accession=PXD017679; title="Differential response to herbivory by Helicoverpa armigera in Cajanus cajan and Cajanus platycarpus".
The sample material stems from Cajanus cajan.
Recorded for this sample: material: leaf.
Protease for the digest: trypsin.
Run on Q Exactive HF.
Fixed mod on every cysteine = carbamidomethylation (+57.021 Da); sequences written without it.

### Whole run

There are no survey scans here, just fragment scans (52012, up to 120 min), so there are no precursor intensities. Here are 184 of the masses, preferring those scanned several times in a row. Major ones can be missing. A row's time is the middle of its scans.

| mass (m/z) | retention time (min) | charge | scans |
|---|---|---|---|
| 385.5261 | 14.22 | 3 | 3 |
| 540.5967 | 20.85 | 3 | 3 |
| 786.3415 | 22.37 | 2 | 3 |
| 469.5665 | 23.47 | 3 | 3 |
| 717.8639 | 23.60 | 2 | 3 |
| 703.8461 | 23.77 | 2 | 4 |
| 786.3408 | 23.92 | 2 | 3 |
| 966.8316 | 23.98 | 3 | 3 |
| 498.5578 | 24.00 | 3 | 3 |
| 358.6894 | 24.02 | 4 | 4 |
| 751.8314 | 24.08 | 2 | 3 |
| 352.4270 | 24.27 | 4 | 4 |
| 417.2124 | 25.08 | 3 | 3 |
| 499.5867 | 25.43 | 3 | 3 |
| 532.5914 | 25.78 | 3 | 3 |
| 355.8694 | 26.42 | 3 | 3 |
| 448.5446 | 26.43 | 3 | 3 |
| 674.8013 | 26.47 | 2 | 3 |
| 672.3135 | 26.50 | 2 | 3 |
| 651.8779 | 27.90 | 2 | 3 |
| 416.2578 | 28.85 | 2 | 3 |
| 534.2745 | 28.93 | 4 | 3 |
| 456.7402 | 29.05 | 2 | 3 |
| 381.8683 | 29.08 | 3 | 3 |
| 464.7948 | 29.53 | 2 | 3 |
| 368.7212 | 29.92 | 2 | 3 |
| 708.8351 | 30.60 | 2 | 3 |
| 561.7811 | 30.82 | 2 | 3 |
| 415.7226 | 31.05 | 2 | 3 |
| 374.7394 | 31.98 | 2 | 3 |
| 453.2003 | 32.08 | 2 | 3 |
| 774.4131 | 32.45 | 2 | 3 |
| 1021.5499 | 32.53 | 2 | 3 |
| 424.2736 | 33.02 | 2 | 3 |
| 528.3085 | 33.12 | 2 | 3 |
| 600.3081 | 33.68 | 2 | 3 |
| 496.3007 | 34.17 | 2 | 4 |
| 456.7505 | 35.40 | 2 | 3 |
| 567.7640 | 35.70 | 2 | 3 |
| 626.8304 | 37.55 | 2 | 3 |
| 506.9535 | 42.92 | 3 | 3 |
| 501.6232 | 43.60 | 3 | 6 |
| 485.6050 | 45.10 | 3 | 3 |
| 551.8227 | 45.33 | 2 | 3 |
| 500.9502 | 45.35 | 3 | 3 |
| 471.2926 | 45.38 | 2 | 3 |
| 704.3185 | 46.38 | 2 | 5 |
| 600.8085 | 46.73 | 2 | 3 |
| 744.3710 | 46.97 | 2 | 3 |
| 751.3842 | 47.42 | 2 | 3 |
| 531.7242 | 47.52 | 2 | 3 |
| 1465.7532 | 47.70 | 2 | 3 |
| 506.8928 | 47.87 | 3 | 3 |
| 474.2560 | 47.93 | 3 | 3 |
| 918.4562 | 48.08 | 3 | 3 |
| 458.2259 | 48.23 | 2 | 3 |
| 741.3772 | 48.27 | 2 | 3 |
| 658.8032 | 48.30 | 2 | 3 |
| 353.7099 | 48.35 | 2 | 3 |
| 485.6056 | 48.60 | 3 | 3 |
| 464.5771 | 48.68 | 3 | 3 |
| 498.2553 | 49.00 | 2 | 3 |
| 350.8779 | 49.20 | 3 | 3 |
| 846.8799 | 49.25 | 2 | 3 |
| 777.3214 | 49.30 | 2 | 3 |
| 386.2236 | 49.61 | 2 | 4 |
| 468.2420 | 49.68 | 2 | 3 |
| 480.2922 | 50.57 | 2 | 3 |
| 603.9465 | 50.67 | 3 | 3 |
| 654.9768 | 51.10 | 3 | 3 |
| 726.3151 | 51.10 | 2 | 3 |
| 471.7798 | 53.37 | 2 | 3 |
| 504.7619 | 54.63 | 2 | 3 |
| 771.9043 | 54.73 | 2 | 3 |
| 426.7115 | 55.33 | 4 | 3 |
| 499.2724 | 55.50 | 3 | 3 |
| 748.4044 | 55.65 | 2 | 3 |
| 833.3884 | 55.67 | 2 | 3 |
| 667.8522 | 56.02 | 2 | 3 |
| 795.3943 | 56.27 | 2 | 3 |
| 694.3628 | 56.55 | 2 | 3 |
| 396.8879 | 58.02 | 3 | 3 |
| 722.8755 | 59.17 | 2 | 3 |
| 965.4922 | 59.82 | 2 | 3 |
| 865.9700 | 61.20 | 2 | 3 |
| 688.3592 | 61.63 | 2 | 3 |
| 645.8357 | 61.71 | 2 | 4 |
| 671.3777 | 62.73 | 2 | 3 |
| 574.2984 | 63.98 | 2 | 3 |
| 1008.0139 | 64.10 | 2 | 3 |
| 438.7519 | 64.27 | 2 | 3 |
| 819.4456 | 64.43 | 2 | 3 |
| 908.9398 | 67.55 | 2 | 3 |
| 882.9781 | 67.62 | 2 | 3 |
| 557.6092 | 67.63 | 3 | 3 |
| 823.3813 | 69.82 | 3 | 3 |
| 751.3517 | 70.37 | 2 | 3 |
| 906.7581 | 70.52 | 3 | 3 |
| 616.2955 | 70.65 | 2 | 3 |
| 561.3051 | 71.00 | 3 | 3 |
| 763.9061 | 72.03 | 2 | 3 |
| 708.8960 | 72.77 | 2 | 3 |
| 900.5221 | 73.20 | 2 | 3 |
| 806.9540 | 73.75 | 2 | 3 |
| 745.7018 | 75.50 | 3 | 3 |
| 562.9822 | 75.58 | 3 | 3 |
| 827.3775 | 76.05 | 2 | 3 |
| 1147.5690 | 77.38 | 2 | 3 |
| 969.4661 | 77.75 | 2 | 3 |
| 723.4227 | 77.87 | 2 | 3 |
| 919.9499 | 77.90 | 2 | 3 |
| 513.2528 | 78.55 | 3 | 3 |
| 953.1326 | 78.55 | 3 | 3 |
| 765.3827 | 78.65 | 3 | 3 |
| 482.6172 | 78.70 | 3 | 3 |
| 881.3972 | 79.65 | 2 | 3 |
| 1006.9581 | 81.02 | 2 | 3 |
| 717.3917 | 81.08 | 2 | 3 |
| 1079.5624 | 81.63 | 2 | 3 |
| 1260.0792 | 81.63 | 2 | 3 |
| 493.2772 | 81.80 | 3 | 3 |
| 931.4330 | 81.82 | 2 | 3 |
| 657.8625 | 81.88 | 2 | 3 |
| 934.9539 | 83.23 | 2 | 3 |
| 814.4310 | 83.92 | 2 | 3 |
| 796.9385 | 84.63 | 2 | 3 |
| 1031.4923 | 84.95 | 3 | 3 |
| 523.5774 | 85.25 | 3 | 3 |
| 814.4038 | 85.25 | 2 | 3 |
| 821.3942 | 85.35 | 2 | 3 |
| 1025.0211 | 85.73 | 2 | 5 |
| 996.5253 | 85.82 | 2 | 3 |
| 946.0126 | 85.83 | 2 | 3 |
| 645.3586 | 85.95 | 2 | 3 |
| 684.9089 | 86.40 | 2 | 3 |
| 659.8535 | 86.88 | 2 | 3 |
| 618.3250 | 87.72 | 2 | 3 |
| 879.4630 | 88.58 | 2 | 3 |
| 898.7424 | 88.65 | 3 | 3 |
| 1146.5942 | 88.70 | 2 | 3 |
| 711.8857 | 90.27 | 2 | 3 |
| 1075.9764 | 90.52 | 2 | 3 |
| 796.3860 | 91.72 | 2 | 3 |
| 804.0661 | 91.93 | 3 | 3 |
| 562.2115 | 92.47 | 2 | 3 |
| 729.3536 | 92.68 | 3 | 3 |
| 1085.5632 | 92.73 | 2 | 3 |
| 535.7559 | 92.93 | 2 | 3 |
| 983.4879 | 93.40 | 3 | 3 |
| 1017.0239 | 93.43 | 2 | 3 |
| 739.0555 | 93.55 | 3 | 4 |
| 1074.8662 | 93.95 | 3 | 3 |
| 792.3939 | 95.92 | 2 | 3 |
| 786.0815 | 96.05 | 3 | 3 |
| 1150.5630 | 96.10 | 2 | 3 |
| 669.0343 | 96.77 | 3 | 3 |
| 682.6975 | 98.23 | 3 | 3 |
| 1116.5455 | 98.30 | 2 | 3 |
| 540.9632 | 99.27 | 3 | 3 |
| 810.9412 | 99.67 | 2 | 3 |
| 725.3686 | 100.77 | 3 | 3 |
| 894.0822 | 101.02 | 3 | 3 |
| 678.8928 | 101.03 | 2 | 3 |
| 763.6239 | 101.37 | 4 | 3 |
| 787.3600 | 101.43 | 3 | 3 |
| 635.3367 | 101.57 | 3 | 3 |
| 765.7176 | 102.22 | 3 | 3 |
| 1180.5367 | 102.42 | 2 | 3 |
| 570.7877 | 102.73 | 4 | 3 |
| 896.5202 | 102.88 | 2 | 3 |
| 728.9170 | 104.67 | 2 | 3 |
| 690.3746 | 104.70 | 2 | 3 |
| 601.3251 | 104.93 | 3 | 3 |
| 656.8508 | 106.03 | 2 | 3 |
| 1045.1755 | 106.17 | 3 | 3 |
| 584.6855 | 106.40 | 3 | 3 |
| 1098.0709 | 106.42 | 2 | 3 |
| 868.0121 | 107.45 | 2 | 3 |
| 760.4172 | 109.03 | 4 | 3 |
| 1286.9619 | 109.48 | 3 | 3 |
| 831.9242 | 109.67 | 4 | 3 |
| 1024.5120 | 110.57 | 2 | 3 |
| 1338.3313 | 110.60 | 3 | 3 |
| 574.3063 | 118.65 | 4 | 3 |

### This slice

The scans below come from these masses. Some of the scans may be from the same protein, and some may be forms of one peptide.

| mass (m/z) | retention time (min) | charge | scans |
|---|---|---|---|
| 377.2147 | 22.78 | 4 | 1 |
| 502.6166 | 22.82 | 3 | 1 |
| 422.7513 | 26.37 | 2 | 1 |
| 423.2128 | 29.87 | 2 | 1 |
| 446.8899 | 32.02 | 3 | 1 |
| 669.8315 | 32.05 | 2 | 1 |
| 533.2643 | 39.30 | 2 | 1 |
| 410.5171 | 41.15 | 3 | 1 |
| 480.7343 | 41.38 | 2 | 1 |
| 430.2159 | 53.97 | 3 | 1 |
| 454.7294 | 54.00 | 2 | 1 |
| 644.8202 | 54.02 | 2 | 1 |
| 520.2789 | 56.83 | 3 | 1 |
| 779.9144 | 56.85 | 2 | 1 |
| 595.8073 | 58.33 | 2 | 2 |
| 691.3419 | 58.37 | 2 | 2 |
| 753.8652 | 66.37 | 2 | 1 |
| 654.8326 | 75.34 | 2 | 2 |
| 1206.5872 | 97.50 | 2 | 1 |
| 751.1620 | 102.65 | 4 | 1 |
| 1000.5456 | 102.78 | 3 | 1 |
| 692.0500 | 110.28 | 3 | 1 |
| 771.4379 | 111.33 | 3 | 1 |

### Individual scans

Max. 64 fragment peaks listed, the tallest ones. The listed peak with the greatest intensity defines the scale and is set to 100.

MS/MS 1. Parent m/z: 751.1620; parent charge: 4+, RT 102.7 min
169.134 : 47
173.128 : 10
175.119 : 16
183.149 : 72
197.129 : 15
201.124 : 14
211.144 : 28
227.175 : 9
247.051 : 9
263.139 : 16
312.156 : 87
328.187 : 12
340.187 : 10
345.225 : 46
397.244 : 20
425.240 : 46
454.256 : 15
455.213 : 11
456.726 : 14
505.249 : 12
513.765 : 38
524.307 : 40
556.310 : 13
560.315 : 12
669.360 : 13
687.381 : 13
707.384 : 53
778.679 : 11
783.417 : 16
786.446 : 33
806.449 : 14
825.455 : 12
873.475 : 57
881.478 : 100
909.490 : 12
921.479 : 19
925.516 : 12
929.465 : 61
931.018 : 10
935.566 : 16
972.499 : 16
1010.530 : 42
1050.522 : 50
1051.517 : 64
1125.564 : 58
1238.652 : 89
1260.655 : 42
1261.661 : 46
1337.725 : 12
Assignment: LGSDSNKINPLVPVDLVIDHSVQVDVAR at M+2 - 0.99
Source protein: Aconitate hydratase (KK1_034738, A0A151RMM1)
Ion assignments: 169.13 is VP-CO internal | 175.12 is y1 | 183.15 is PL-CO internal | 197.13 is VP internal | 211.14 is PL internal | 312.16 is PVD internal | 328.19 is VDL internal | 345.23 is y3 | 425.24 is PVDL internal | 456.73 is b9-NH3 2+ | 505.25 is b10-NH3 2+ | 513.77 is b10 2+ | 524.31 is PVDLV internal | 669.36 is y12 2+ | 687.38 is y6 | 783.42 is y14 2+ | 786.45 is y7 | 873.48 is y8 | 881.48 is b17 2+ | 929.47 is b9 | 931.02 is y17 2+ | 1010.53 is y9 | 1125.56 is y10 | 1238.65 is b12 | 1261.66 is b24-H2O 2+ | 1337.73 is y12

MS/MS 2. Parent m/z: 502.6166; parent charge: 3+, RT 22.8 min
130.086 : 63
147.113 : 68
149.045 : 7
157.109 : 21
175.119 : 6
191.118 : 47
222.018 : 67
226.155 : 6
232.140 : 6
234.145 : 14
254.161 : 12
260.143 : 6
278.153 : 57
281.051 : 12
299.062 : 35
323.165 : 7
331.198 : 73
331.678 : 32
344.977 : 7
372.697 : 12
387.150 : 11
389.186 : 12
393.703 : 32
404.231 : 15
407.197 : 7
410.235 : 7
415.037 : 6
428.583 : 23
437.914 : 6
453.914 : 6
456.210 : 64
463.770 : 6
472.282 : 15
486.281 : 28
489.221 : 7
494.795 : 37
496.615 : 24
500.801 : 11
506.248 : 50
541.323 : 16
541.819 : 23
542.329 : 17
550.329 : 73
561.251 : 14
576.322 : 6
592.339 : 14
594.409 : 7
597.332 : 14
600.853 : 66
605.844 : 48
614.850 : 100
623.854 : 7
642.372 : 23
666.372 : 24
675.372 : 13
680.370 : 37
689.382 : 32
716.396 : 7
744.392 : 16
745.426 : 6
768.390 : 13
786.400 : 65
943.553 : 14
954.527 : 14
Assignment: RPHDRVPLKEMK - 0.99
Source protein: Aconitate hydratase (KK1_034738, A0A151RMM1)
Ion assignments: 130.09 is y1-NH3 | 147.11 is y1 | 254.16 is b2 | 260.14 is y2-H2O | 278.15 is y2 | 323.17 is b5-NH3 2+ | 331.68 is b5 2+ | 372.70 is b6-NH3 2+ | 389.19 is y3-H2O | 407.20 is y3 | 486.28 is b8 2+ | 489.22 is b4-NH3 | 496.62 is p-H2O 3+ | 500.80 is y8 2+ | 506.25 is b4 | 541.32 is b9-H2O 2+ | 541.82 is b9-NH3 2+ | 550.33 is b9 2+ | 605.84 is b10-H2O 2+ | 614.85 is b10 2+ | 666.37 is y11-H2O 2+ | 675.37 is y11 2+ | 680.37 is b11 2+ | 744.39 is b6-NH3 | 745.43 is y6 | 954.53 is b8-NH3

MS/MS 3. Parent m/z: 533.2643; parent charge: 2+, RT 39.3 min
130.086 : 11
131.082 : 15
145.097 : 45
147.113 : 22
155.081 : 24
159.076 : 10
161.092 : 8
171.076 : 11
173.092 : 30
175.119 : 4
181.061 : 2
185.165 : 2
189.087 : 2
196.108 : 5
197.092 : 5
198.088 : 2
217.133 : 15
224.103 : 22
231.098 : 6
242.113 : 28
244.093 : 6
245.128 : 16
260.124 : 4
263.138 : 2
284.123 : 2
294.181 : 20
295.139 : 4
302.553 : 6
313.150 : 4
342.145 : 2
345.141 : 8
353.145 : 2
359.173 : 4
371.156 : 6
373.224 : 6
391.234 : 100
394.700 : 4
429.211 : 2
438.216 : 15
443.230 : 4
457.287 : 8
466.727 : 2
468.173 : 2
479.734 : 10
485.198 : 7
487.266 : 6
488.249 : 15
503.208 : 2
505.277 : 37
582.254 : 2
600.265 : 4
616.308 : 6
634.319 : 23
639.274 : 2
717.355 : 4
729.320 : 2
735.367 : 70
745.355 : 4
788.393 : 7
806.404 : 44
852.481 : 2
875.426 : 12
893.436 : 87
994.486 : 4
Assignment: ATSATENPFK - 0.99
Source protein: Aconitate hydratase (KK1_034738, A0A151RMM1)
Ion assignments: 130.09 is y1-NH3 | 131.08 is SA-CO internal | 145.10 is a2 | 147.11 is y1 | 155.08 is b2-H2O | 159.08 is SA internal | 161.09 is TS-CO internal | 171.08 is TS-H2O internal | 173.09 is b2 | 189.09 is TS internal | 217.13 is PF-CO internal | 231.10 is TE internal | 242.11 is b3-H2O | 244.09 is EN internal | 245.13 is PF internal | 260.12 is b3 | 294.18 is y2 | 313.15 is b4-H2O | 345.14 is TEN internal | 359.17 is NPF internal | 373.22 is y3-H2O | 391.23 is y3 | 394.70 is y7-H2O 2+ | 438.22 is y8-H2O 2+ | 487.27 is y4-H2O | 488.25 is y4-NH3 | 505.28 is y4 | 616.31 is y5-H2O | 634.32 is y5 | 717.36 is y6-H2O | 735.37 is y6 | 788.39 is y7-H2O | 806.40 is y7 | 875.43 is y8-H2O | 893.44 is y8 | 994.49 is y9

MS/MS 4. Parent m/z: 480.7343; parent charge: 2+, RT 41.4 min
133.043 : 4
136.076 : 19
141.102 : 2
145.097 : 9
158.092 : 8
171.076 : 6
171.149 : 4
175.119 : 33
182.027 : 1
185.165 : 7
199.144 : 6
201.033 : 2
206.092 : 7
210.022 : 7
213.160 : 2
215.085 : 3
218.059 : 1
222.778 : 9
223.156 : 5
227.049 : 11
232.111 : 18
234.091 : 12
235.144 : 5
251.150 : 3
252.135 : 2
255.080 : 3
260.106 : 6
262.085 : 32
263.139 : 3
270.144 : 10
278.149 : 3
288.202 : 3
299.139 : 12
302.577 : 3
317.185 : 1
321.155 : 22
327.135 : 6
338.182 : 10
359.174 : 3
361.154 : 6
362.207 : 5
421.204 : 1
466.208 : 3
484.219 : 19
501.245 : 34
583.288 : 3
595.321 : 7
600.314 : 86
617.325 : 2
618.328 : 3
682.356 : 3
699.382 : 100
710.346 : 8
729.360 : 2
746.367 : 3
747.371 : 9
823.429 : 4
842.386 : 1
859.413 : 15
Assignment: TCVVYYR - 0.99
Source protein: 1,4-alpha-glucan-branching enzyme 1, chloroplastic/amyloplastic (KK1_030562, A0A151RZ06)
Ion assignments: 133.04 is Imm-C(cam) | 136.08 is Imm-Y | 158.09 is y1-NH3 | 171.15 is VV-CO internal | 175.12 is y1 | 199.14 is VV internal | 232.11 is CV-CO internal | 234.09 is a2 | 235.14 is VY-CO internal | 260.11 is CV internal | 262.09 is b2 | 263.14 is VY internal | 299.14 is YY-CO internal | 321.16 is y2-NH3 | 327.14 is YY internal | 338.18 is y2 | 359.17 is CVV internal | 361.15 is b3 | 362.21 is VVY internal | 484.22 is y3-NH3 | 501.25 is y3 | 583.29 is y4-NH3 | 600.31 is y4 | 682.36 is y5-NH3 | 699.38 is y5 | 842.39 is y6-NH3 | 859.41 is y6

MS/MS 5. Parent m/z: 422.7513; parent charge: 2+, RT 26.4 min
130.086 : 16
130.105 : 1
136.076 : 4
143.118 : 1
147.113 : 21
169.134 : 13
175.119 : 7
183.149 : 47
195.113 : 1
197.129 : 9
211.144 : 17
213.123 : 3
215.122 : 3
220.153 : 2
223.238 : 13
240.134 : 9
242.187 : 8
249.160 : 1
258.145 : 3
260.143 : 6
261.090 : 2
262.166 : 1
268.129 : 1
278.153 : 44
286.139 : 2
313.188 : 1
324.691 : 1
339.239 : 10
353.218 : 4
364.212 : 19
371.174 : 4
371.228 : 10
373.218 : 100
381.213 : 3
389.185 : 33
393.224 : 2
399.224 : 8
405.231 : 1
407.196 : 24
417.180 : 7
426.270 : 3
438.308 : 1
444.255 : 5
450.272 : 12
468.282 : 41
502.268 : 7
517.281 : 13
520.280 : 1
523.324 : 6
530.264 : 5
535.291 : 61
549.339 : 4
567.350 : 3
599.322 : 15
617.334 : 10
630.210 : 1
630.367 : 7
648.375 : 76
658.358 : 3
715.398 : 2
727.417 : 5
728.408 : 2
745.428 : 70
Compared with scan 2, the neutral mass is about 661.34 Da lighter. Shared peaks include that scan's y1, y2, y3 and y6.
Assignment: VPLKEMK - 0.99
Source protein: Aconitate hydratase (KK1_034738, A0A151RMM1)
Ion assignments: 130.09 is y1-NH3 | 147.11 is y1 | 169.13 is a2 | 197.13 is b2 | 211.14 is b4-NH3 2+ | 240.13 is KE-H2O internal | 242.19 is LK internal | 258.15 is KE internal | 260.14 is y2-H2O | 261.09 is EM internal | 278.15 is y2 | 324.69 is y5 2+ | 339.24 is PLK internal | 353.22 is LKE-H2O internal | 364.21 is y6-H2O 2+ | 371.23 is LKE internal | 373.22 is y6 2+ | 389.19 is y3-H2O | 407.20 is y3 | 438.31 is b4 | 468.28 is PLKE internal | 502.27 is LKEM internal | 517.28 is y4-H2O | 535.29 is y4 | 549.34 is b5-H2O | 567.35 is b5 | 599.32 is PLKEM internal | 630.37 is y5-H2O | 648.38 is y5 | 727.42 is y6-H2O | 728.41 is y6-NH3 | 745.43 is y6

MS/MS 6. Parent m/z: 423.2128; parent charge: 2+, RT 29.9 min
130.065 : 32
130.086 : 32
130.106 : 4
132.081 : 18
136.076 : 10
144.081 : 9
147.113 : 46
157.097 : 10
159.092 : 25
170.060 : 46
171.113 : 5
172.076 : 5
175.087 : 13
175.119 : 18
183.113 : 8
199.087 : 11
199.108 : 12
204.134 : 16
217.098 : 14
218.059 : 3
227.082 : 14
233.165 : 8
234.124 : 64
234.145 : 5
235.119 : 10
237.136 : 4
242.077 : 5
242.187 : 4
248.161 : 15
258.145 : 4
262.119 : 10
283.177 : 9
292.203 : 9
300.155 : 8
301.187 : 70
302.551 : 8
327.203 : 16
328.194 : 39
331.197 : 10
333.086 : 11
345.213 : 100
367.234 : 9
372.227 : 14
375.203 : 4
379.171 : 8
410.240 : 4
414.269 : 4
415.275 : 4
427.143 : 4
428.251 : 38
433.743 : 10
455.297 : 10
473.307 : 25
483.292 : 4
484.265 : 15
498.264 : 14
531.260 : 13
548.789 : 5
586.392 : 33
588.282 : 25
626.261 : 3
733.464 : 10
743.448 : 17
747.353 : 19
Assignment: VGCDLPGK - 0.98
Source protein: 1,4-alpha-glucan-branching enzyme 1, chloroplastic/amyloplastic (KK1_030562, A0A151RZ06)
Ion assignments: 130.09 is y1-NH3 | 147.11 is y1 | 157.10 is b2 | 204.13 is y2 | 283.18 is y3-H2O | 301.19 is y3 | 414.27 is y4

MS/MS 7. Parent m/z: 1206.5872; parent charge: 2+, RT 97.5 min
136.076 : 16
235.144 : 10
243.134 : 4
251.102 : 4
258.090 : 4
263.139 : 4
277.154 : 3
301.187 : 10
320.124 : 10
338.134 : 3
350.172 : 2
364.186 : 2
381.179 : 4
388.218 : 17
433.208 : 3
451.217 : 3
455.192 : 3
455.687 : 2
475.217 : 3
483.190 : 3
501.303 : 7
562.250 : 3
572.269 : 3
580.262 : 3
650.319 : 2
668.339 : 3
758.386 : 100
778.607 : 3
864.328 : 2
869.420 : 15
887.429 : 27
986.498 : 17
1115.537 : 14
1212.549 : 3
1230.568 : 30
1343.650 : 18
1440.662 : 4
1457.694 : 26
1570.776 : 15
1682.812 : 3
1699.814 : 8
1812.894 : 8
Assignment: VYSSYLELNLDEVEPCISGPK - 0.99
Source protein: Aconitate hydratase (KK1_034738, A0A151RMM1)
Ion assignments: 136.08 is Imm-Y | 235.14 is a2 | 243.13 is LE internal | 251.10 is YS internal | 258.09 is PC internal | 263.14 is b2 | 277.15 is YL internal | 301.19 is y3 | 320.12 is YSS-H2O internal | 338.13 is YSS internal | 350.17 is b3 | 364.19 is SYL internal | 388.22 is y4 | 451.22 is SSYL internal | 501.30 is y5 | 758.39 is y7 | 869.42 is y8-H2O | 887.43 is y8 | 986.50 is y9 | 1115.54 is y10 | 1212.55 is y11-H2O | 1230.57 is y11 | 1343.65 is y12 | 1440.66 is y13-NH3 | 1457.69 is y13 | 1570.78 is y14 | 1699.81 is y15 | 1812.89 is y16

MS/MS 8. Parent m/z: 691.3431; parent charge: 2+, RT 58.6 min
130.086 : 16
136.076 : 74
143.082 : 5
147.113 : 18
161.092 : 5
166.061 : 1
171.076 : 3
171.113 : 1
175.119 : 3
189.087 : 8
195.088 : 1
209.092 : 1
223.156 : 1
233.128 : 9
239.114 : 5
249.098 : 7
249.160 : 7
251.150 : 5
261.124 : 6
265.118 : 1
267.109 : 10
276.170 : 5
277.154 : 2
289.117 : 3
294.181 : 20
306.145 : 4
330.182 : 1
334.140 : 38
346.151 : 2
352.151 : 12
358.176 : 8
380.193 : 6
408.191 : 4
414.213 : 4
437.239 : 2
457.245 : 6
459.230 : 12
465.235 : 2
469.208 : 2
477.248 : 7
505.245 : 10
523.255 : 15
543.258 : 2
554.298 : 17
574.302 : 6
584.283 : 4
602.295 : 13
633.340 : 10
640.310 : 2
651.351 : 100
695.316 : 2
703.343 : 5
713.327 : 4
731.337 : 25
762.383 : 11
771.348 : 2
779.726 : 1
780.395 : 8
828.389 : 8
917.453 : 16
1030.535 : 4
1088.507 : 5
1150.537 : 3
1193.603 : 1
Assignment: STYIHEPPYFK - 0.99
Source protein: Aconitate hydratase (KK1_034738, A0A151RMM1)
Ion assignments: 130.09 is y1-NH3 | 136.08 is Imm-Y | 147.11 is y1 | 161.09 is a2 | 171.08 is b2-H2O | 189.09 is b2 | 223.16 is IH-CO internal | 233.13 is PY-CO internal | 239.11 is HE-CO internal | 249.10 is HE-H2O internal | 251.15 is IH internal | 261.12 is PY internal | 265.12 is TY internal | 267.11 is HE internal | 276.17 is y2-H2O | 277.15 is y2-NH3 | 294.18 is y2 | 334.14 is b3-H2O | 352.15 is b3 | 358.18 is PPY internal | 380.19 is IHE internal | 408.19 is PYF internal | 414.21 is YIH internal | 437.24 is a4 | 457.25 is y3 | 459.23 is y7 2+ | 465.24 is b4 | 477.25 is IHEP internal | 505.25 is PPYF internal | 543.26 is YIHE internal | 554.30 is y4 | 574.30 is a5 | 584.28 is b5-H2O | 602.30 is b5 | 651.35 is y5 | 703.34 is a6 | 713.33 is b6-H2O | 731.34 is b6 | 762.38 is y6-H2O | 780.40 is y6 | 828.39 is b7 | 917.45 is y7 | 1030.54 is y8 | 1088.51 is b9 | 1193.60 is y9

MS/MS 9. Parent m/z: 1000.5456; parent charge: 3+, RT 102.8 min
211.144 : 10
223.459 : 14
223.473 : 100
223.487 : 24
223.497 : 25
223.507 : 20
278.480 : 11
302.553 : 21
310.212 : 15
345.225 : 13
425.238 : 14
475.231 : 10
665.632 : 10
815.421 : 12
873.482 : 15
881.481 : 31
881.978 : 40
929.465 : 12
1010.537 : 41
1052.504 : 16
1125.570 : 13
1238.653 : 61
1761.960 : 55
Assignment: LGSDSNKINPLVPVDLVIDHSVQVDVAR - 0.90
Source protein: Aconitate hydratase (KK1_034738, A0A151RMM1)
Ion assignments: 211.14 is PL internal | 310.21 is PLV internal | 345.23 is y3 | 425.24 is PVDL internal | 815.42 is b8 | 873.48 is y8 | 881.48 is b17 2+ | 881.98 is b17 2+ isotope | 929.47 is b9 | 1010.54 is y9 | 1125.57 is y10 | 1238.65 is b12 | 1761.96 is b17

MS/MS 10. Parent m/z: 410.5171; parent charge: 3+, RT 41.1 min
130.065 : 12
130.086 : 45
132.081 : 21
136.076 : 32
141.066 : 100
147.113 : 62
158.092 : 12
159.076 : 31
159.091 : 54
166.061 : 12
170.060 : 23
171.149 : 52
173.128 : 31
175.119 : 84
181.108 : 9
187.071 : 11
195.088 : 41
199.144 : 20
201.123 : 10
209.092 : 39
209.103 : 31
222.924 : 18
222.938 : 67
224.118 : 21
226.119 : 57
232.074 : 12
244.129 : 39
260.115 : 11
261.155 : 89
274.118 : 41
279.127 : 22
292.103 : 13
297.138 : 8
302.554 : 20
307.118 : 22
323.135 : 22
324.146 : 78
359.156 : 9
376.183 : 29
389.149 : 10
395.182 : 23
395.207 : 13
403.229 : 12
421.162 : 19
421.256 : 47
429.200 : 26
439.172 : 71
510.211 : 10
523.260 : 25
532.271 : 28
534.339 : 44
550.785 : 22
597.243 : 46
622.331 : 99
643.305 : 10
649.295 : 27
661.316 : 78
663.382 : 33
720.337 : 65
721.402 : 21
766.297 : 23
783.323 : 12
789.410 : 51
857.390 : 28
Assignment: ADWHACLDNK - 0.99
Source protein: Aconitate hydratase (KK1_034738, A0A151RMM1)
Ion assignments: 130.09 is y1-NH3 | 147.11 is y1 | 159.08 is a2 | 159.09 is Imm-W | 187.07 is b2 | 244.13 is y2-NH3 | 261.16 is y2 | 359.16 is y3-NH3 | 376.18 is y3 | 389.15 is CLD internal | 395.18 is WHA internal | 429.20 is y7 2+ | 439.17 is DWH internal | 510.21 is b4 | 649.30 is y5 | 720.34 is y6 | 857.39 is y7

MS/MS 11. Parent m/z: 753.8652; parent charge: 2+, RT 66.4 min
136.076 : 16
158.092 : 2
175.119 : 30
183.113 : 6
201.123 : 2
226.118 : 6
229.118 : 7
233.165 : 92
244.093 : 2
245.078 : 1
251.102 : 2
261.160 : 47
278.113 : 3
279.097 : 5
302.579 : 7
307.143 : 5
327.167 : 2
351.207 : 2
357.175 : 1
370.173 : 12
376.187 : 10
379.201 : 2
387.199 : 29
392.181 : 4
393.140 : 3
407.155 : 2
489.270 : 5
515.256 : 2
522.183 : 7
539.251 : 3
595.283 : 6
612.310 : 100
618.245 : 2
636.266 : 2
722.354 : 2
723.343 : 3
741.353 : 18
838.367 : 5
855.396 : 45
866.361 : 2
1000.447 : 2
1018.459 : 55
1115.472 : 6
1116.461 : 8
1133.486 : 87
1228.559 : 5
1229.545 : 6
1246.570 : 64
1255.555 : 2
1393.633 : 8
Assignment: LFIDYNEPQPDR - 0.99
Source protein: Aconitate hydratase (KK1_034738, A0A151RMM1)
Ion assignments: 136.08 is Imm-Y | 158.09 is y1-NH3 | 175.12 is y1 | 201.12 is ID-CO internal | 226.12 is PQ internal | 229.12 is ID internal | 233.17 is a2 | 244.09 is NE internal | 251.10 is DY-CO internal | 261.16 is b2 | 278.11 is YN internal | 279.10 is DY internal | 370.17 is y3-NH3 | 376.19 is FID internal | 387.20 is y3 | 392.18 is IDY internal | 393.14 is DYN internal | 407.16 is YNE internal | 489.27 is b4 | 515.26 is y4 | 522.18 is DYNE internal | 539.25 is FIDY internal | 595.28 is y5-NH3 | 612.31 is y5 | 723.34 is y6-H2O | 741.35 is y6 | 838.37 is y7-NH3 | 855.40 is y7 | 1000.45 is y8-H2O | 1018.46 is y8 | 1115.47 is y9-H2O | 1116.46 is y9-NH3 | 1133.49 is y9 | 1228.56 is y10-H2O | 1229.55 is y10-NH3 | 1246.57 is y10 | 1393.63 is y11

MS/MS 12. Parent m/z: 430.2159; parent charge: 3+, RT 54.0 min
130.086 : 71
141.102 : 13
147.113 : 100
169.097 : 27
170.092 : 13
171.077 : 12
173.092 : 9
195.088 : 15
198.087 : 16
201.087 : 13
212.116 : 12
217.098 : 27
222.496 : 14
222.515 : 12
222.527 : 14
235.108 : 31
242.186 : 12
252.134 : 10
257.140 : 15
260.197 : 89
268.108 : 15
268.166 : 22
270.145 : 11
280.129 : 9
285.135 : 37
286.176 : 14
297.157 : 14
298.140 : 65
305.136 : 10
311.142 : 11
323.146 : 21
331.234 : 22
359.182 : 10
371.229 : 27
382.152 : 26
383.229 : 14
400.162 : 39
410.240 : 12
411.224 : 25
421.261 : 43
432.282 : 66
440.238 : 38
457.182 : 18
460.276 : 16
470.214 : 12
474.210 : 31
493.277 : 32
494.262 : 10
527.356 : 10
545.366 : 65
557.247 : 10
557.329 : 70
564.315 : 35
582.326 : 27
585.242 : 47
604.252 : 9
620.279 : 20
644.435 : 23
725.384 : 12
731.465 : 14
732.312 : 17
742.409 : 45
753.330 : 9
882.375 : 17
Assignment: FDFHGQPAELK - 0.99
Source protein: Aconitate hydratase (KK1_034738, A0A151RMM1)
Ion assignments: 130.09 is y1-NH3 | 147.11 is y1 | 235.11 is a2 | 242.19 is y2-H2O | 260.20 is y2 | 280.13 is PAE-H2O internal | 297.16 is QPA internal | 298.14 is PAE internal | 323.15 is HGQ internal | 371.23 is y3-H2O | 400.16 is DFH internal | 411.22 is PAEL internal | 440.24 is y8 2+ | 457.18 is DFHG internal | 460.28 is y4 | 470.21 is FHGQ internal | 557.33 is y5 | 604.25 is b5 | 725.38 is y7-NH3 | 732.31 is b6 | 742.41 is y7
Probable co-eluting peptide: QSVLTALK/2 at m/z 430.27, with 331.23 is y3 | 432.28 is y4 | 545.37 is y5 | 644.44 is y6 | 731.47 is y7

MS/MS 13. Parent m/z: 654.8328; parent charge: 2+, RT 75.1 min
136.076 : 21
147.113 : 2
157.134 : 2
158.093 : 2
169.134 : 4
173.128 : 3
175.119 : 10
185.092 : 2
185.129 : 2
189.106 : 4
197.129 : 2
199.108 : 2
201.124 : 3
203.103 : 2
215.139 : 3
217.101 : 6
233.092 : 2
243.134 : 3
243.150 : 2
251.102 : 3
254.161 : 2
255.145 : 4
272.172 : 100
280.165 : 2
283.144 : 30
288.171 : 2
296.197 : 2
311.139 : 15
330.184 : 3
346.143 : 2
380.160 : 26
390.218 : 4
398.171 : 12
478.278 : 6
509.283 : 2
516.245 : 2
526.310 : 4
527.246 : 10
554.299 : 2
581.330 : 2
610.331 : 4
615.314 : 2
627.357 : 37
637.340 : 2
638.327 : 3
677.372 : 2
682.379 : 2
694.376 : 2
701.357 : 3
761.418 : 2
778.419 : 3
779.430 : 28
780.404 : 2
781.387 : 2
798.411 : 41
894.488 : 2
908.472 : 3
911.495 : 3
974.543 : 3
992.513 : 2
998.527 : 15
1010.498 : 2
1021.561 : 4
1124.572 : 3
Assignment: FYSLPSLNDPR - 0.99
Source protein: Aconitate hydratase (KK1_034738, A0A151RMM1)
Ion assignments: 136.08 is Imm-Y | 158.09 is y1-NH3 | 173.13 is SL-CO internal | 175.12 is y1 | 185.09 is PS internal | 201.12 is SL internal | 233.09 is YS-H2O internal | 251.10 is YS internal | 254.16 is y2-H2O | 255.15 is y2-NH3 | 272.17 is y2 | 283.14 is a2 | 311.14 is b2 | 380.16 is b3-H2O | 398.17 is b3 | 527.25 is PSLND internal | 701.36 is y6 | 780.40 is y7-H2O | 781.39 is y7-NH3 | 798.41 is y7 | 911.50 is y8 | 998.53 is y9

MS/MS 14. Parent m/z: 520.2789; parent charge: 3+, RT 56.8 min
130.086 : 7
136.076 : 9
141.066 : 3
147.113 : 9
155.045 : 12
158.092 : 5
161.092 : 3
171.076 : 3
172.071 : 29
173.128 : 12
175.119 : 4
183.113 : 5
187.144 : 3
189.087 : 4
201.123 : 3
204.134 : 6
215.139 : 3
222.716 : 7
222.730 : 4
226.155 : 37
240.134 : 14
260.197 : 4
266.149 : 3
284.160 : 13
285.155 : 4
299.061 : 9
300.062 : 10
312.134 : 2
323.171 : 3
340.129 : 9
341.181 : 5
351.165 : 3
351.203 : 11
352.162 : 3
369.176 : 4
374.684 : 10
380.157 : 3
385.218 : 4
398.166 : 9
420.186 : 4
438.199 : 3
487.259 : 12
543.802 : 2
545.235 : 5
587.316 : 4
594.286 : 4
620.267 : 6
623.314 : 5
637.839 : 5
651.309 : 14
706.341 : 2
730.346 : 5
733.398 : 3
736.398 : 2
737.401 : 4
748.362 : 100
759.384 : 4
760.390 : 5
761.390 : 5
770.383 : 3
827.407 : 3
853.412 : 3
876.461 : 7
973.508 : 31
Assignment: GNLTSLPKPGGGEFGK - 0.99
Source protein: Aconitate hydratase (KK1_034738, A0A151RMM1)
Ion assignments: 130.09 is y1-NH3 | 147.11 is y1 | 155.05 is b2-NH3 | 161.09 is TS-CO internal | 171.08 is TS-H2O internal | 172.07 is b2 | 173.13 is SL-CO internal | 183.11 is SL-H2O internal | 187.14 is LT-CO internal | 189.09 is TS internal | 201.12 is SL internal | 204.13 is y2 | 215.14 is LT internal | 226.16 is PK internal | 285.16 is b3 | 351.20 is y3 | 369.18 is b4-NH3 | 374.68 is y8 2+ | 398.17 is PGGGE internal | 487.26 is y10 2+ | 543.80 is y11 2+ | 545.24 is PGGGEF internal | 587.32 is y12 2+ | 594.29 is y6 | 637.84 is y13 2+ | 651.31 is y7 | 730.35 is y8-H2O | 748.36 is y8 | 876.46 is y9 | 973.51 is y10

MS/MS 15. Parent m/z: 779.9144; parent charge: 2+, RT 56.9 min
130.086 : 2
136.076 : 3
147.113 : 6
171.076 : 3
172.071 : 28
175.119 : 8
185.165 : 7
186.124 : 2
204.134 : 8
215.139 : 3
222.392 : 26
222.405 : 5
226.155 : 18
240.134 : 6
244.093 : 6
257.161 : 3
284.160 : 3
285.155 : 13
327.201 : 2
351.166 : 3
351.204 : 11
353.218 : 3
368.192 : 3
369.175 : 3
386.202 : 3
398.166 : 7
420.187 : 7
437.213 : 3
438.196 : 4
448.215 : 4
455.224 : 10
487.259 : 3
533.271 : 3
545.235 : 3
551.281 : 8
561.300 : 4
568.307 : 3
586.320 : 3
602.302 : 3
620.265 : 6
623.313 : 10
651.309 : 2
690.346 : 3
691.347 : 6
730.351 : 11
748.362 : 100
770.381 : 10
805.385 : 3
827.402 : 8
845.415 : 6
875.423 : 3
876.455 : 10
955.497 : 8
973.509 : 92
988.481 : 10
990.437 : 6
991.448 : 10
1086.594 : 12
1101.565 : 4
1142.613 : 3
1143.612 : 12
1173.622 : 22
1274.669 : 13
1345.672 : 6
Same neutral mass as scan 14, at another charge and at about the same time. Recurring here: scan 14's y1, y2, y3, y7, y8, y9, y10 and y10 2+.
Assignment: GNLTSLPKPGGGEFGK - 0.99
Source protein: Aconitate hydratase (KK1_034738, A0A151RMM1)
Ion assignments: 130.09 is y1-NH3 | 147.11 is y1 | 172.07 is b2 | 186.12 is y2-H2O | 204.13 is y2 | 215.14 is LT internal | 226.16 is PK internal | 244.09 is GGE internal | 257.16 is a3 | 285.16 is b3 | 351.20 is y3 | 368.19 is b4-H2O | 369.18 is b4-NH3 | 386.20 is b4 | 398.17 is PGGGE internal | 455.22 is b5-H2O | 487.26 is y10 2+ | 545.24 is PGGGEF internal | 568.31 is b6-H2O | 586.32 is b6 | 651.31 is y7 | 730.35 is y8-H2O | 748.36 is y8 | 876.46 is y9 | 955.50 is y10-H2O | 973.51 is y10 | 1086.59 is y11 | 1173.62 is y12 | 1274.67 is y13

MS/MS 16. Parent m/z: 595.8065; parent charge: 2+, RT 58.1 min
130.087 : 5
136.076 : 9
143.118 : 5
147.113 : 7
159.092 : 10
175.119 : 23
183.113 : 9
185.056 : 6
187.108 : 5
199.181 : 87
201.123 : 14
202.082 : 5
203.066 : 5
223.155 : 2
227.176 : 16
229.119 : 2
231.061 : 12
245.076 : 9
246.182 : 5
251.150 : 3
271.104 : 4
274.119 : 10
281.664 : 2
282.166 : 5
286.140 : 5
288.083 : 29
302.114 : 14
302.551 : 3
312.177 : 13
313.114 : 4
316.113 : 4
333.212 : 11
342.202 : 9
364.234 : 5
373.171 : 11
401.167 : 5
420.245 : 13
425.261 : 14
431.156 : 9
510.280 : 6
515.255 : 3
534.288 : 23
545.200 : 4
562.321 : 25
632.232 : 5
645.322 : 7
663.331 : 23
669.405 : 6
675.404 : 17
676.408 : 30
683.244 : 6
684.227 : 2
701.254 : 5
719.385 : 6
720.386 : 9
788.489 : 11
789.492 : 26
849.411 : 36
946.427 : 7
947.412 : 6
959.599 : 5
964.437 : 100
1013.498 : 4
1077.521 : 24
Assignment: IIDWENSSVK - 0.99
Source protein: Aconitate hydratase (KK1_034738, A0A151RMM1)
Ion assignments: 130.09 is y1-NH3 | 147.11 is y1 | 159.09 is Imm-W | 187.11 is SV internal | 199.18 is a2 | 201.12 is ID-CO internal | 202.08 is NS internal | 227.18 is b2 | 229.12 is ID internal | 246.18 is y2 | 274.12 is DW-CO internal | 302.11 is DW internal | 333.21 is y3 | 342.20 is b3 | 420.25 is y4 | 431.16 is DWE internal | 534.29 is y5 | 545.20 is DWEN internal | 645.32 is y6-H2O | 663.33 is y6 | 849.41 is y7 | 946.43 is y8-H2O | 947.41 is y8-NH3 | 964.44 is y8 | 1077.52 is y9

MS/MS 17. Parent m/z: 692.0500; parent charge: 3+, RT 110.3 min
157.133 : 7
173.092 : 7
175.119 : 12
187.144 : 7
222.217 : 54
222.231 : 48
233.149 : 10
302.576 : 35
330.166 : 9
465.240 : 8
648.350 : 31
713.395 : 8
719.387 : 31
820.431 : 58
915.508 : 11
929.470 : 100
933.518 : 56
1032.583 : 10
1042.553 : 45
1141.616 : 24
Assignment: LRN[Deamidated]GVTATDLVLTATQMLR - 0.80
Source protein: Aconitate hydratase (KK1_034738, A0A151RMM1), if the peptide is right
Ion assignments: 173.09 is TA internal | 175.12 is y1 | 330.17 is TDL internal | 465.24 is b9 2+ | 648.35 is y5 | 713.40 is b7 | 719.39 is y6 | 820.43 is y7 | 915.51 is y8-H2O | 929.47 is b9 | 933.52 is y8 | 1032.58 is y9 | 1042.55 is b10 | 1141.62 is b11

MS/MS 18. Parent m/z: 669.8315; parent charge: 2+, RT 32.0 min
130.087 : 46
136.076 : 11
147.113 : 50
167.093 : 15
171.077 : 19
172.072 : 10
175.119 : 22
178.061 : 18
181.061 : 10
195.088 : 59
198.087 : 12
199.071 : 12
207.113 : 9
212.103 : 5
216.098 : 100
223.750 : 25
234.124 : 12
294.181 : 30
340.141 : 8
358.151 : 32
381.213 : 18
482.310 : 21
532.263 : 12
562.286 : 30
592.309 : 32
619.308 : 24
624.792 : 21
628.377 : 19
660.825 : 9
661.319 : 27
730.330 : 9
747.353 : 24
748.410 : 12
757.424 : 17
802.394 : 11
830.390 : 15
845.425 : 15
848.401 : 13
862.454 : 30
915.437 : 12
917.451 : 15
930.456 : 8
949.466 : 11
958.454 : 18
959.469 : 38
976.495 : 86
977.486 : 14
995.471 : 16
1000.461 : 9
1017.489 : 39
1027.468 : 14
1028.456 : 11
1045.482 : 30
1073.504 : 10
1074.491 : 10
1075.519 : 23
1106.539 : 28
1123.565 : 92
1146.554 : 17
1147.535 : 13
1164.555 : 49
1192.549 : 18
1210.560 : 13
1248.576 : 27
Assignment: TNFNNRPNSFK - 0.99
Source protein: 1,4-alpha-glucan-branching enzyme 1, chloroplastic/amyloplastic (KK1_030562, A0A151RZ06)
Ion assignments: 130.09 is y1-NH3 | 147.11 is y1 | 198.09 is b2-H2O | 199.07 is b2-NH3 | 212.10 is PN internal | 216.10 is b2 | 294.18 is y2 | 381.21 is y3 | 532.26 is FNNR internal | 562.29 is y9 2+ | 592.31 is y5 | 619.31 is y10 2+ | 660.83 is p-H2O 2+ | 661.32 is p-NH3 2+ | 730.33 is b6-NH3 | 747.35 is b6 | 748.41 is y6 | 845.43 is y7-NH3 | 862.45 is y7 | 930.46 is a8 | 958.45 is b8 | 959.47 is y8-NH3 | 976.50 is y8 | 1017.49 is a9 | 1027.47 is b9-H2O | 1028.46 is b9-NH3 | 1045.48 is b9 | 1106.54 is y9-NH3 | 1123.57 is y9 | 1164.56 is a10 | 1192.55 is b10

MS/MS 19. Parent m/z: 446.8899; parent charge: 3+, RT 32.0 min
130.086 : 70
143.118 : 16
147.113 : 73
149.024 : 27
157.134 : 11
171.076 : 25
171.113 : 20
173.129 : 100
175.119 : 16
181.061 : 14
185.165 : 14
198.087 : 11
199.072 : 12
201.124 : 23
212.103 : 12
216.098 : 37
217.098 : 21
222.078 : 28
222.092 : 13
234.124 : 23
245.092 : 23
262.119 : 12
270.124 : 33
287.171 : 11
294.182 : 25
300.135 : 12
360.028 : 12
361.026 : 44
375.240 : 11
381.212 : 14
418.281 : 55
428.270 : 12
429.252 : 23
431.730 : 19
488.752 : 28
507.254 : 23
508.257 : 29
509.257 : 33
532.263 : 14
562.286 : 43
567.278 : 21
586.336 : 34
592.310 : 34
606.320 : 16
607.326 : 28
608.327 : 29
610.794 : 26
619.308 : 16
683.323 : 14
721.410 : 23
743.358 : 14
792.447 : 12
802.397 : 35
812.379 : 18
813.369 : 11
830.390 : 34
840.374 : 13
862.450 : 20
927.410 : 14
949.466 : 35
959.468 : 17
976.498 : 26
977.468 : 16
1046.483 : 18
The same neutral mass as scan 18, at another charge and at about the same time. Shared peaks include that scan's y1, y2, y3, y5, y7, y8, y9 2+ and y10 2+.
Assignment: TNFNNRPNSFK - 0.99
Source protein: 1,4-alpha-glucan-branching enzyme 1, chloroplastic/amyloplastic (KK1_030562, A0A151RZ06)
Ion assignments: 130.09 is y1-NH3 | 147.11 is y1 | 198.09 is b2-H2O | 199.07 is b2-NH3 | 216.10 is b2 | 294.18 is y2 | 381.21 is y3 | 431.73 is y7 2+ | 488.75 is y8 2+ | 532.26 is FNNR internal | 562.29 is y9 2+ | 592.31 is y5 | 610.79 is y10-NH3 2+ | 619.31 is y10 2+ | 862.45 is y7 | 959.47 is y8-NH3 | 976.50 is y8

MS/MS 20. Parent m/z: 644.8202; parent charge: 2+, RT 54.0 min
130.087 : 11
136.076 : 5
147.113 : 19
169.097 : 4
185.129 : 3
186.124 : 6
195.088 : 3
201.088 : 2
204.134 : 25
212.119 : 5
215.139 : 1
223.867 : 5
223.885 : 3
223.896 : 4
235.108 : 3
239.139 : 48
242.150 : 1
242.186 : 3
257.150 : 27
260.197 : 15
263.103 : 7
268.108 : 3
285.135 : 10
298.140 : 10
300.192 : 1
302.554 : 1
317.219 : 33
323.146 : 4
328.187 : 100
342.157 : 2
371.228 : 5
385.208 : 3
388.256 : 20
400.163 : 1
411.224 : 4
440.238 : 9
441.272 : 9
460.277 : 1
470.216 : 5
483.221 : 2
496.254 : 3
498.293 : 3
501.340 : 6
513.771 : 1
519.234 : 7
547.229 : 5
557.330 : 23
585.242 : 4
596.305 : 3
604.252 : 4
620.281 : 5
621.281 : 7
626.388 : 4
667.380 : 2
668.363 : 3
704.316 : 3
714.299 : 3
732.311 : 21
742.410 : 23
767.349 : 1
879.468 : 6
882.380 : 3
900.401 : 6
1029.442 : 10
The same neutral mass as scan 12, at another charge and at about the same time. Shared peaks include that scan's b5, b6, y1, y2, y4, y5, y7 and y8 2+.
Assignment: FDFHGQPAELK - 0.99
Source protein: Aconitate hydratase (KK1_034738, A0A151RMM1)
Ion assignments: 130.09 is y1-NH3 | 147.11 is y1 | 235.11 is a2 | 242.19 is y2-H2O | 260.20 is y2 | 263.10 is b2 | 298.14 is PAE internal | 323.15 is HGQ internal | 342.16 is FHG internal | 371.23 is y3-H2O | 400.16 is DFH internal | 411.22 is PAEL internal | 440.24 is y8 2+ | 460.28 is y4 | 470.22 is FHGQ internal | 513.77 is y9 2+ | 519.23 is a4 | 547.23 is b4 | 557.33 is y5 | 604.25 is b5 | 667.38 is y6-H2O | 668.36 is y6-NH3 | 704.32 is a6 | 714.30 is b6-H2O | 732.31 is b6 | 742.41 is y7 | 879.47 is y8 | 900.40 is b8 | 1029.44 is b9

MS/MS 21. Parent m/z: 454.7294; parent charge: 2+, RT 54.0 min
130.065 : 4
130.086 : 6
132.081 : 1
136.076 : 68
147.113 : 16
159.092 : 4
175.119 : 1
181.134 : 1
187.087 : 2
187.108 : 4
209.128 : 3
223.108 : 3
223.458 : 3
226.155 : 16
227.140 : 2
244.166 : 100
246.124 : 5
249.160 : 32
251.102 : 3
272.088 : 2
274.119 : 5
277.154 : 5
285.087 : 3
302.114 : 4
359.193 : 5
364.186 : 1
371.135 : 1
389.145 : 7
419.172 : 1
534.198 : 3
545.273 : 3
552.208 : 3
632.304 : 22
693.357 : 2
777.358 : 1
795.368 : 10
Assignment: LYSWDPK - 0.99
Source protein: Aconitate hydratase (KK1_034738, A0A151RMM1)
Ion assignments: 130.09 is y1-NH3 | 136.08 is Imm-Y | 147.11 is y1 | 159.09 is Imm-W | 223.11 is YS-CO internal | 226.16 is y2-H2O | 227.14 is y2-NH3 | 244.17 is y2 | 246.12 is SW-CO internal | 249.16 is a2 | 251.10 is YS internal | 274.12 is SW internal | 277.15 is b2 | 302.11 is WD internal | 359.19 is y3 | 364.19 is b3 | 371.14 is SWD-H2O internal | 389.15 is SWD internal | 545.27 is y4 | 552.21 is YSWD internal | 632.30 is y5 | 777.36 is y6-H2O | 795.37 is y6

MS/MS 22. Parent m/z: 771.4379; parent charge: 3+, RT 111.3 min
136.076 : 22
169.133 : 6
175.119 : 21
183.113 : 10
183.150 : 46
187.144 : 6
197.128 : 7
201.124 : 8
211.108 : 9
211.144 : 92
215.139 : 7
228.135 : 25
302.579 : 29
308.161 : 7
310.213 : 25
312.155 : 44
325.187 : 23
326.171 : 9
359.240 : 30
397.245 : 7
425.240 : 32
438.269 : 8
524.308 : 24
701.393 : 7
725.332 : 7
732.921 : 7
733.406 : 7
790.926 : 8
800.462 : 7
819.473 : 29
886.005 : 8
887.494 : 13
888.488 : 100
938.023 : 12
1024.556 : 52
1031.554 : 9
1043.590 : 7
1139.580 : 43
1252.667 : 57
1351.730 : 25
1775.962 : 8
Assignment: INPLVPVDLVIDHSVQVDIAR - 0.99
Source protein: a variant or close relative of Aconitate hydratase (KK1_034738, A0A151RMM1)
Ion assignments: 169.13 is VP-CO internal | 175.12 is y1 | 183.15 is PL-CO internal | 197.13 is VP internal | 211.11 is b2-NH3 | 211.14 is PL internal | 228.14 is b2 | 308.16 is b3-NH3 | 310.21 is PLV internal | 312.16 is PVD internal | 325.19 is b3 | 359.24 is y3 | 425.24 is PVDL internal | 438.27 is b4 | 524.31 is PVDLV internal | 701.39 is y6 | 800.46 is y7 | 887.49 is y8 | 888.49 is y16 2+ | 938.02 is y17 2+ | 1024.56 is y9 | 1139.58 is y10 | 1252.67 is y11 | 1351.73 is y12 | 1775.96 is y16

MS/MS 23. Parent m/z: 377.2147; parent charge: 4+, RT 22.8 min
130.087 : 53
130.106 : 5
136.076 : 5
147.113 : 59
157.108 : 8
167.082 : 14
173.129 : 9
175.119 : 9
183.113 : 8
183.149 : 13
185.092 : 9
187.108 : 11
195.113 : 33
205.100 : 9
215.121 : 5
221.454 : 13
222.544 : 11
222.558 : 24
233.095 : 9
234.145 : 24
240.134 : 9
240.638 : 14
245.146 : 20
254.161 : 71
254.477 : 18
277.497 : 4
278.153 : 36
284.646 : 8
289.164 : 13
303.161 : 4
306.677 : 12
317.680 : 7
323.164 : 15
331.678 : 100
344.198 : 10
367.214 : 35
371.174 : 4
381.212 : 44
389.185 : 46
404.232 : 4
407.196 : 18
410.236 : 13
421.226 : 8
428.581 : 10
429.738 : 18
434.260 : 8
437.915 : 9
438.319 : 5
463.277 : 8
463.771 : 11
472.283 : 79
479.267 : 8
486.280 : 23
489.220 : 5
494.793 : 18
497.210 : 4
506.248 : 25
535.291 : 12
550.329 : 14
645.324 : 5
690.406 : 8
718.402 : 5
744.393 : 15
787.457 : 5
Same neutral mass as scan 2, at another charge and at about the same time. Recurring here: scan 2's b2, b4, b5 2+, b8 2+, b9 2+, y1, y2 and y3.
Assignment: RPHDRVPLKEMK - 0.99
Source protein: Aconitate hydratase (KK1_034738, A0A151RMM1)
Ion assignments: 130.09 is y1-NH3 | 147.11 is y1 | 187.11 is b3-H2O 2+ | 221.45 is b5 3+ | 254.16 is b2 | 254.48 is b6 3+ | 278.15 is y2 | 323.16 is b5-NH3 2+ | 331.68 is b5 2+ | 381.21 is b6 2+ | 389.19 is y3-H2O | 407.20 is y3 | 410.24 is b10 3+ | 421.23 is b7-NH3 2+ | 429.74 is b7 2+ | 486.28 is b8 2+ | 489.22 is b4-NH3 | 506.25 is b4 | 535.29 is y4 | 550.33 is b9 2+ | 645.32 is b5-NH3 | 744.39 is b6-NH3

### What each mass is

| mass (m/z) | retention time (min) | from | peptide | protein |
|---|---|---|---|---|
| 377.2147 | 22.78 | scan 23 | RPHDRVPLKEMK | Aconitate hydratase (A0A151RMM1) |
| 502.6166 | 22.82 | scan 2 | RPHDRVPLKEMK | Aconitate hydratase (A0A151RMM1) |
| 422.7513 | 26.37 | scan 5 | VPLKEMK | Aconitate hydratase (A0A151RMM1) |
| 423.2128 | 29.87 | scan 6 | VGCDLPGK | 1,4-alpha-glucan-branching enzyme 1, chloroplastic/amyloplastic (A0A151RZ06) |
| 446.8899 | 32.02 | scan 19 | TNFNNRPNSFK | 1,4-alpha-glucan-branching enzyme 1, chloroplastic/amyloplastic (A0A151RZ06) |
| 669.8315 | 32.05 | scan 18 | TNFNNRPNSFK | 1,4-alpha-glucan-branching enzyme 1, chloroplastic/amyloplastic (A0A151RZ06) |
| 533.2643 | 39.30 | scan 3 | ATSATENPFK | Aconitate hydratase (A0A151RMM1) |
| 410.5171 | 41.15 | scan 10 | ADWHACLDNK | Aconitate hydratase (A0A151RMM1) |
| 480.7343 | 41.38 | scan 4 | TCVVYYR | 1,4-alpha-glucan-branching enzyme 1, chloroplastic/amyloplastic (A0A151RZ06) |
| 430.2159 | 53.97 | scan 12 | FDFHGQPAELK | Aconitate hydratase (A0A151RMM1) |
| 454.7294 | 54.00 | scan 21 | LYSWDPK | Aconitate hydratase (A0A151RMM1) |
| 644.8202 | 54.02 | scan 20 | FDFHGQPAELK | Aconitate hydratase (A0A151RMM1) |
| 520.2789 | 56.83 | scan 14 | GNLTSLPKPGGGEFGK | Aconitate hydratase (A0A151RMM1) |
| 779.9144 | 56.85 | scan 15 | GNLTSLPKPGGGEFGK | Aconitate hydratase (A0A151RMM1) |
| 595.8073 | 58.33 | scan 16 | IIDWENSSVK | Aconitate hydratase (A0A151RMM1) |
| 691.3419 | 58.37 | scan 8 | STYIHEPPYFK | Aconitate hydratase (A0A151RMM1) |
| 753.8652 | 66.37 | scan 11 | LFIDYNEPQPDR | Aconitate hydratase (A0A151RMM1) |
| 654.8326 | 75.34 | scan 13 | FYSLPSLNDPR | Aconitate hydratase (A0A151RMM1) |
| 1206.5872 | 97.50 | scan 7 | VYSSYLELNLDEVEPCISGPK | Aconitate hydratase (A0A151RMM1) |
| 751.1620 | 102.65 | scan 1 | LGSDSNKINPLVPVDLVIDHSVQVDVAR at M+2 | Aconitate hydratase (A0A151RMM1) |
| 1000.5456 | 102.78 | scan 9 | LGSDSNKINPLVPVDLVIDHSVQVDVAR | Aconitate hydratase (A0A151RMM1) |
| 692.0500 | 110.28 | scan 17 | LRN[Deamidated]GVTATDLVLTATQMLR (uncertain) | Aconitate hydratase (A0A151RMM1), if the peptide is right |
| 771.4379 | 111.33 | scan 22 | INPLVPVDLVIDHSVQVDIAR | a variant or close relative of Aconitate hydratase (A0A151RMM1) |

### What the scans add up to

- Scans 1, 2, 3, 5, 7, 8, 9, 10, 11, 12, 13, 14, 15, 16, 20, 21, 22 and 23: 14 peptides of Aconitate hydratase (KK1_034738, A0A151RMM1) or of its close relatives. Scan 17 may belong here too.
- Scans 4, 6, 18 and 19: 3 peptides of 1,4-alpha-glucan-branching enzyme 1, chloroplastic/amyloplastic (KK1_030562, A0A151RZ06). These scans cover residues 638-645, 682-692 and 699-705 of its 801 residues.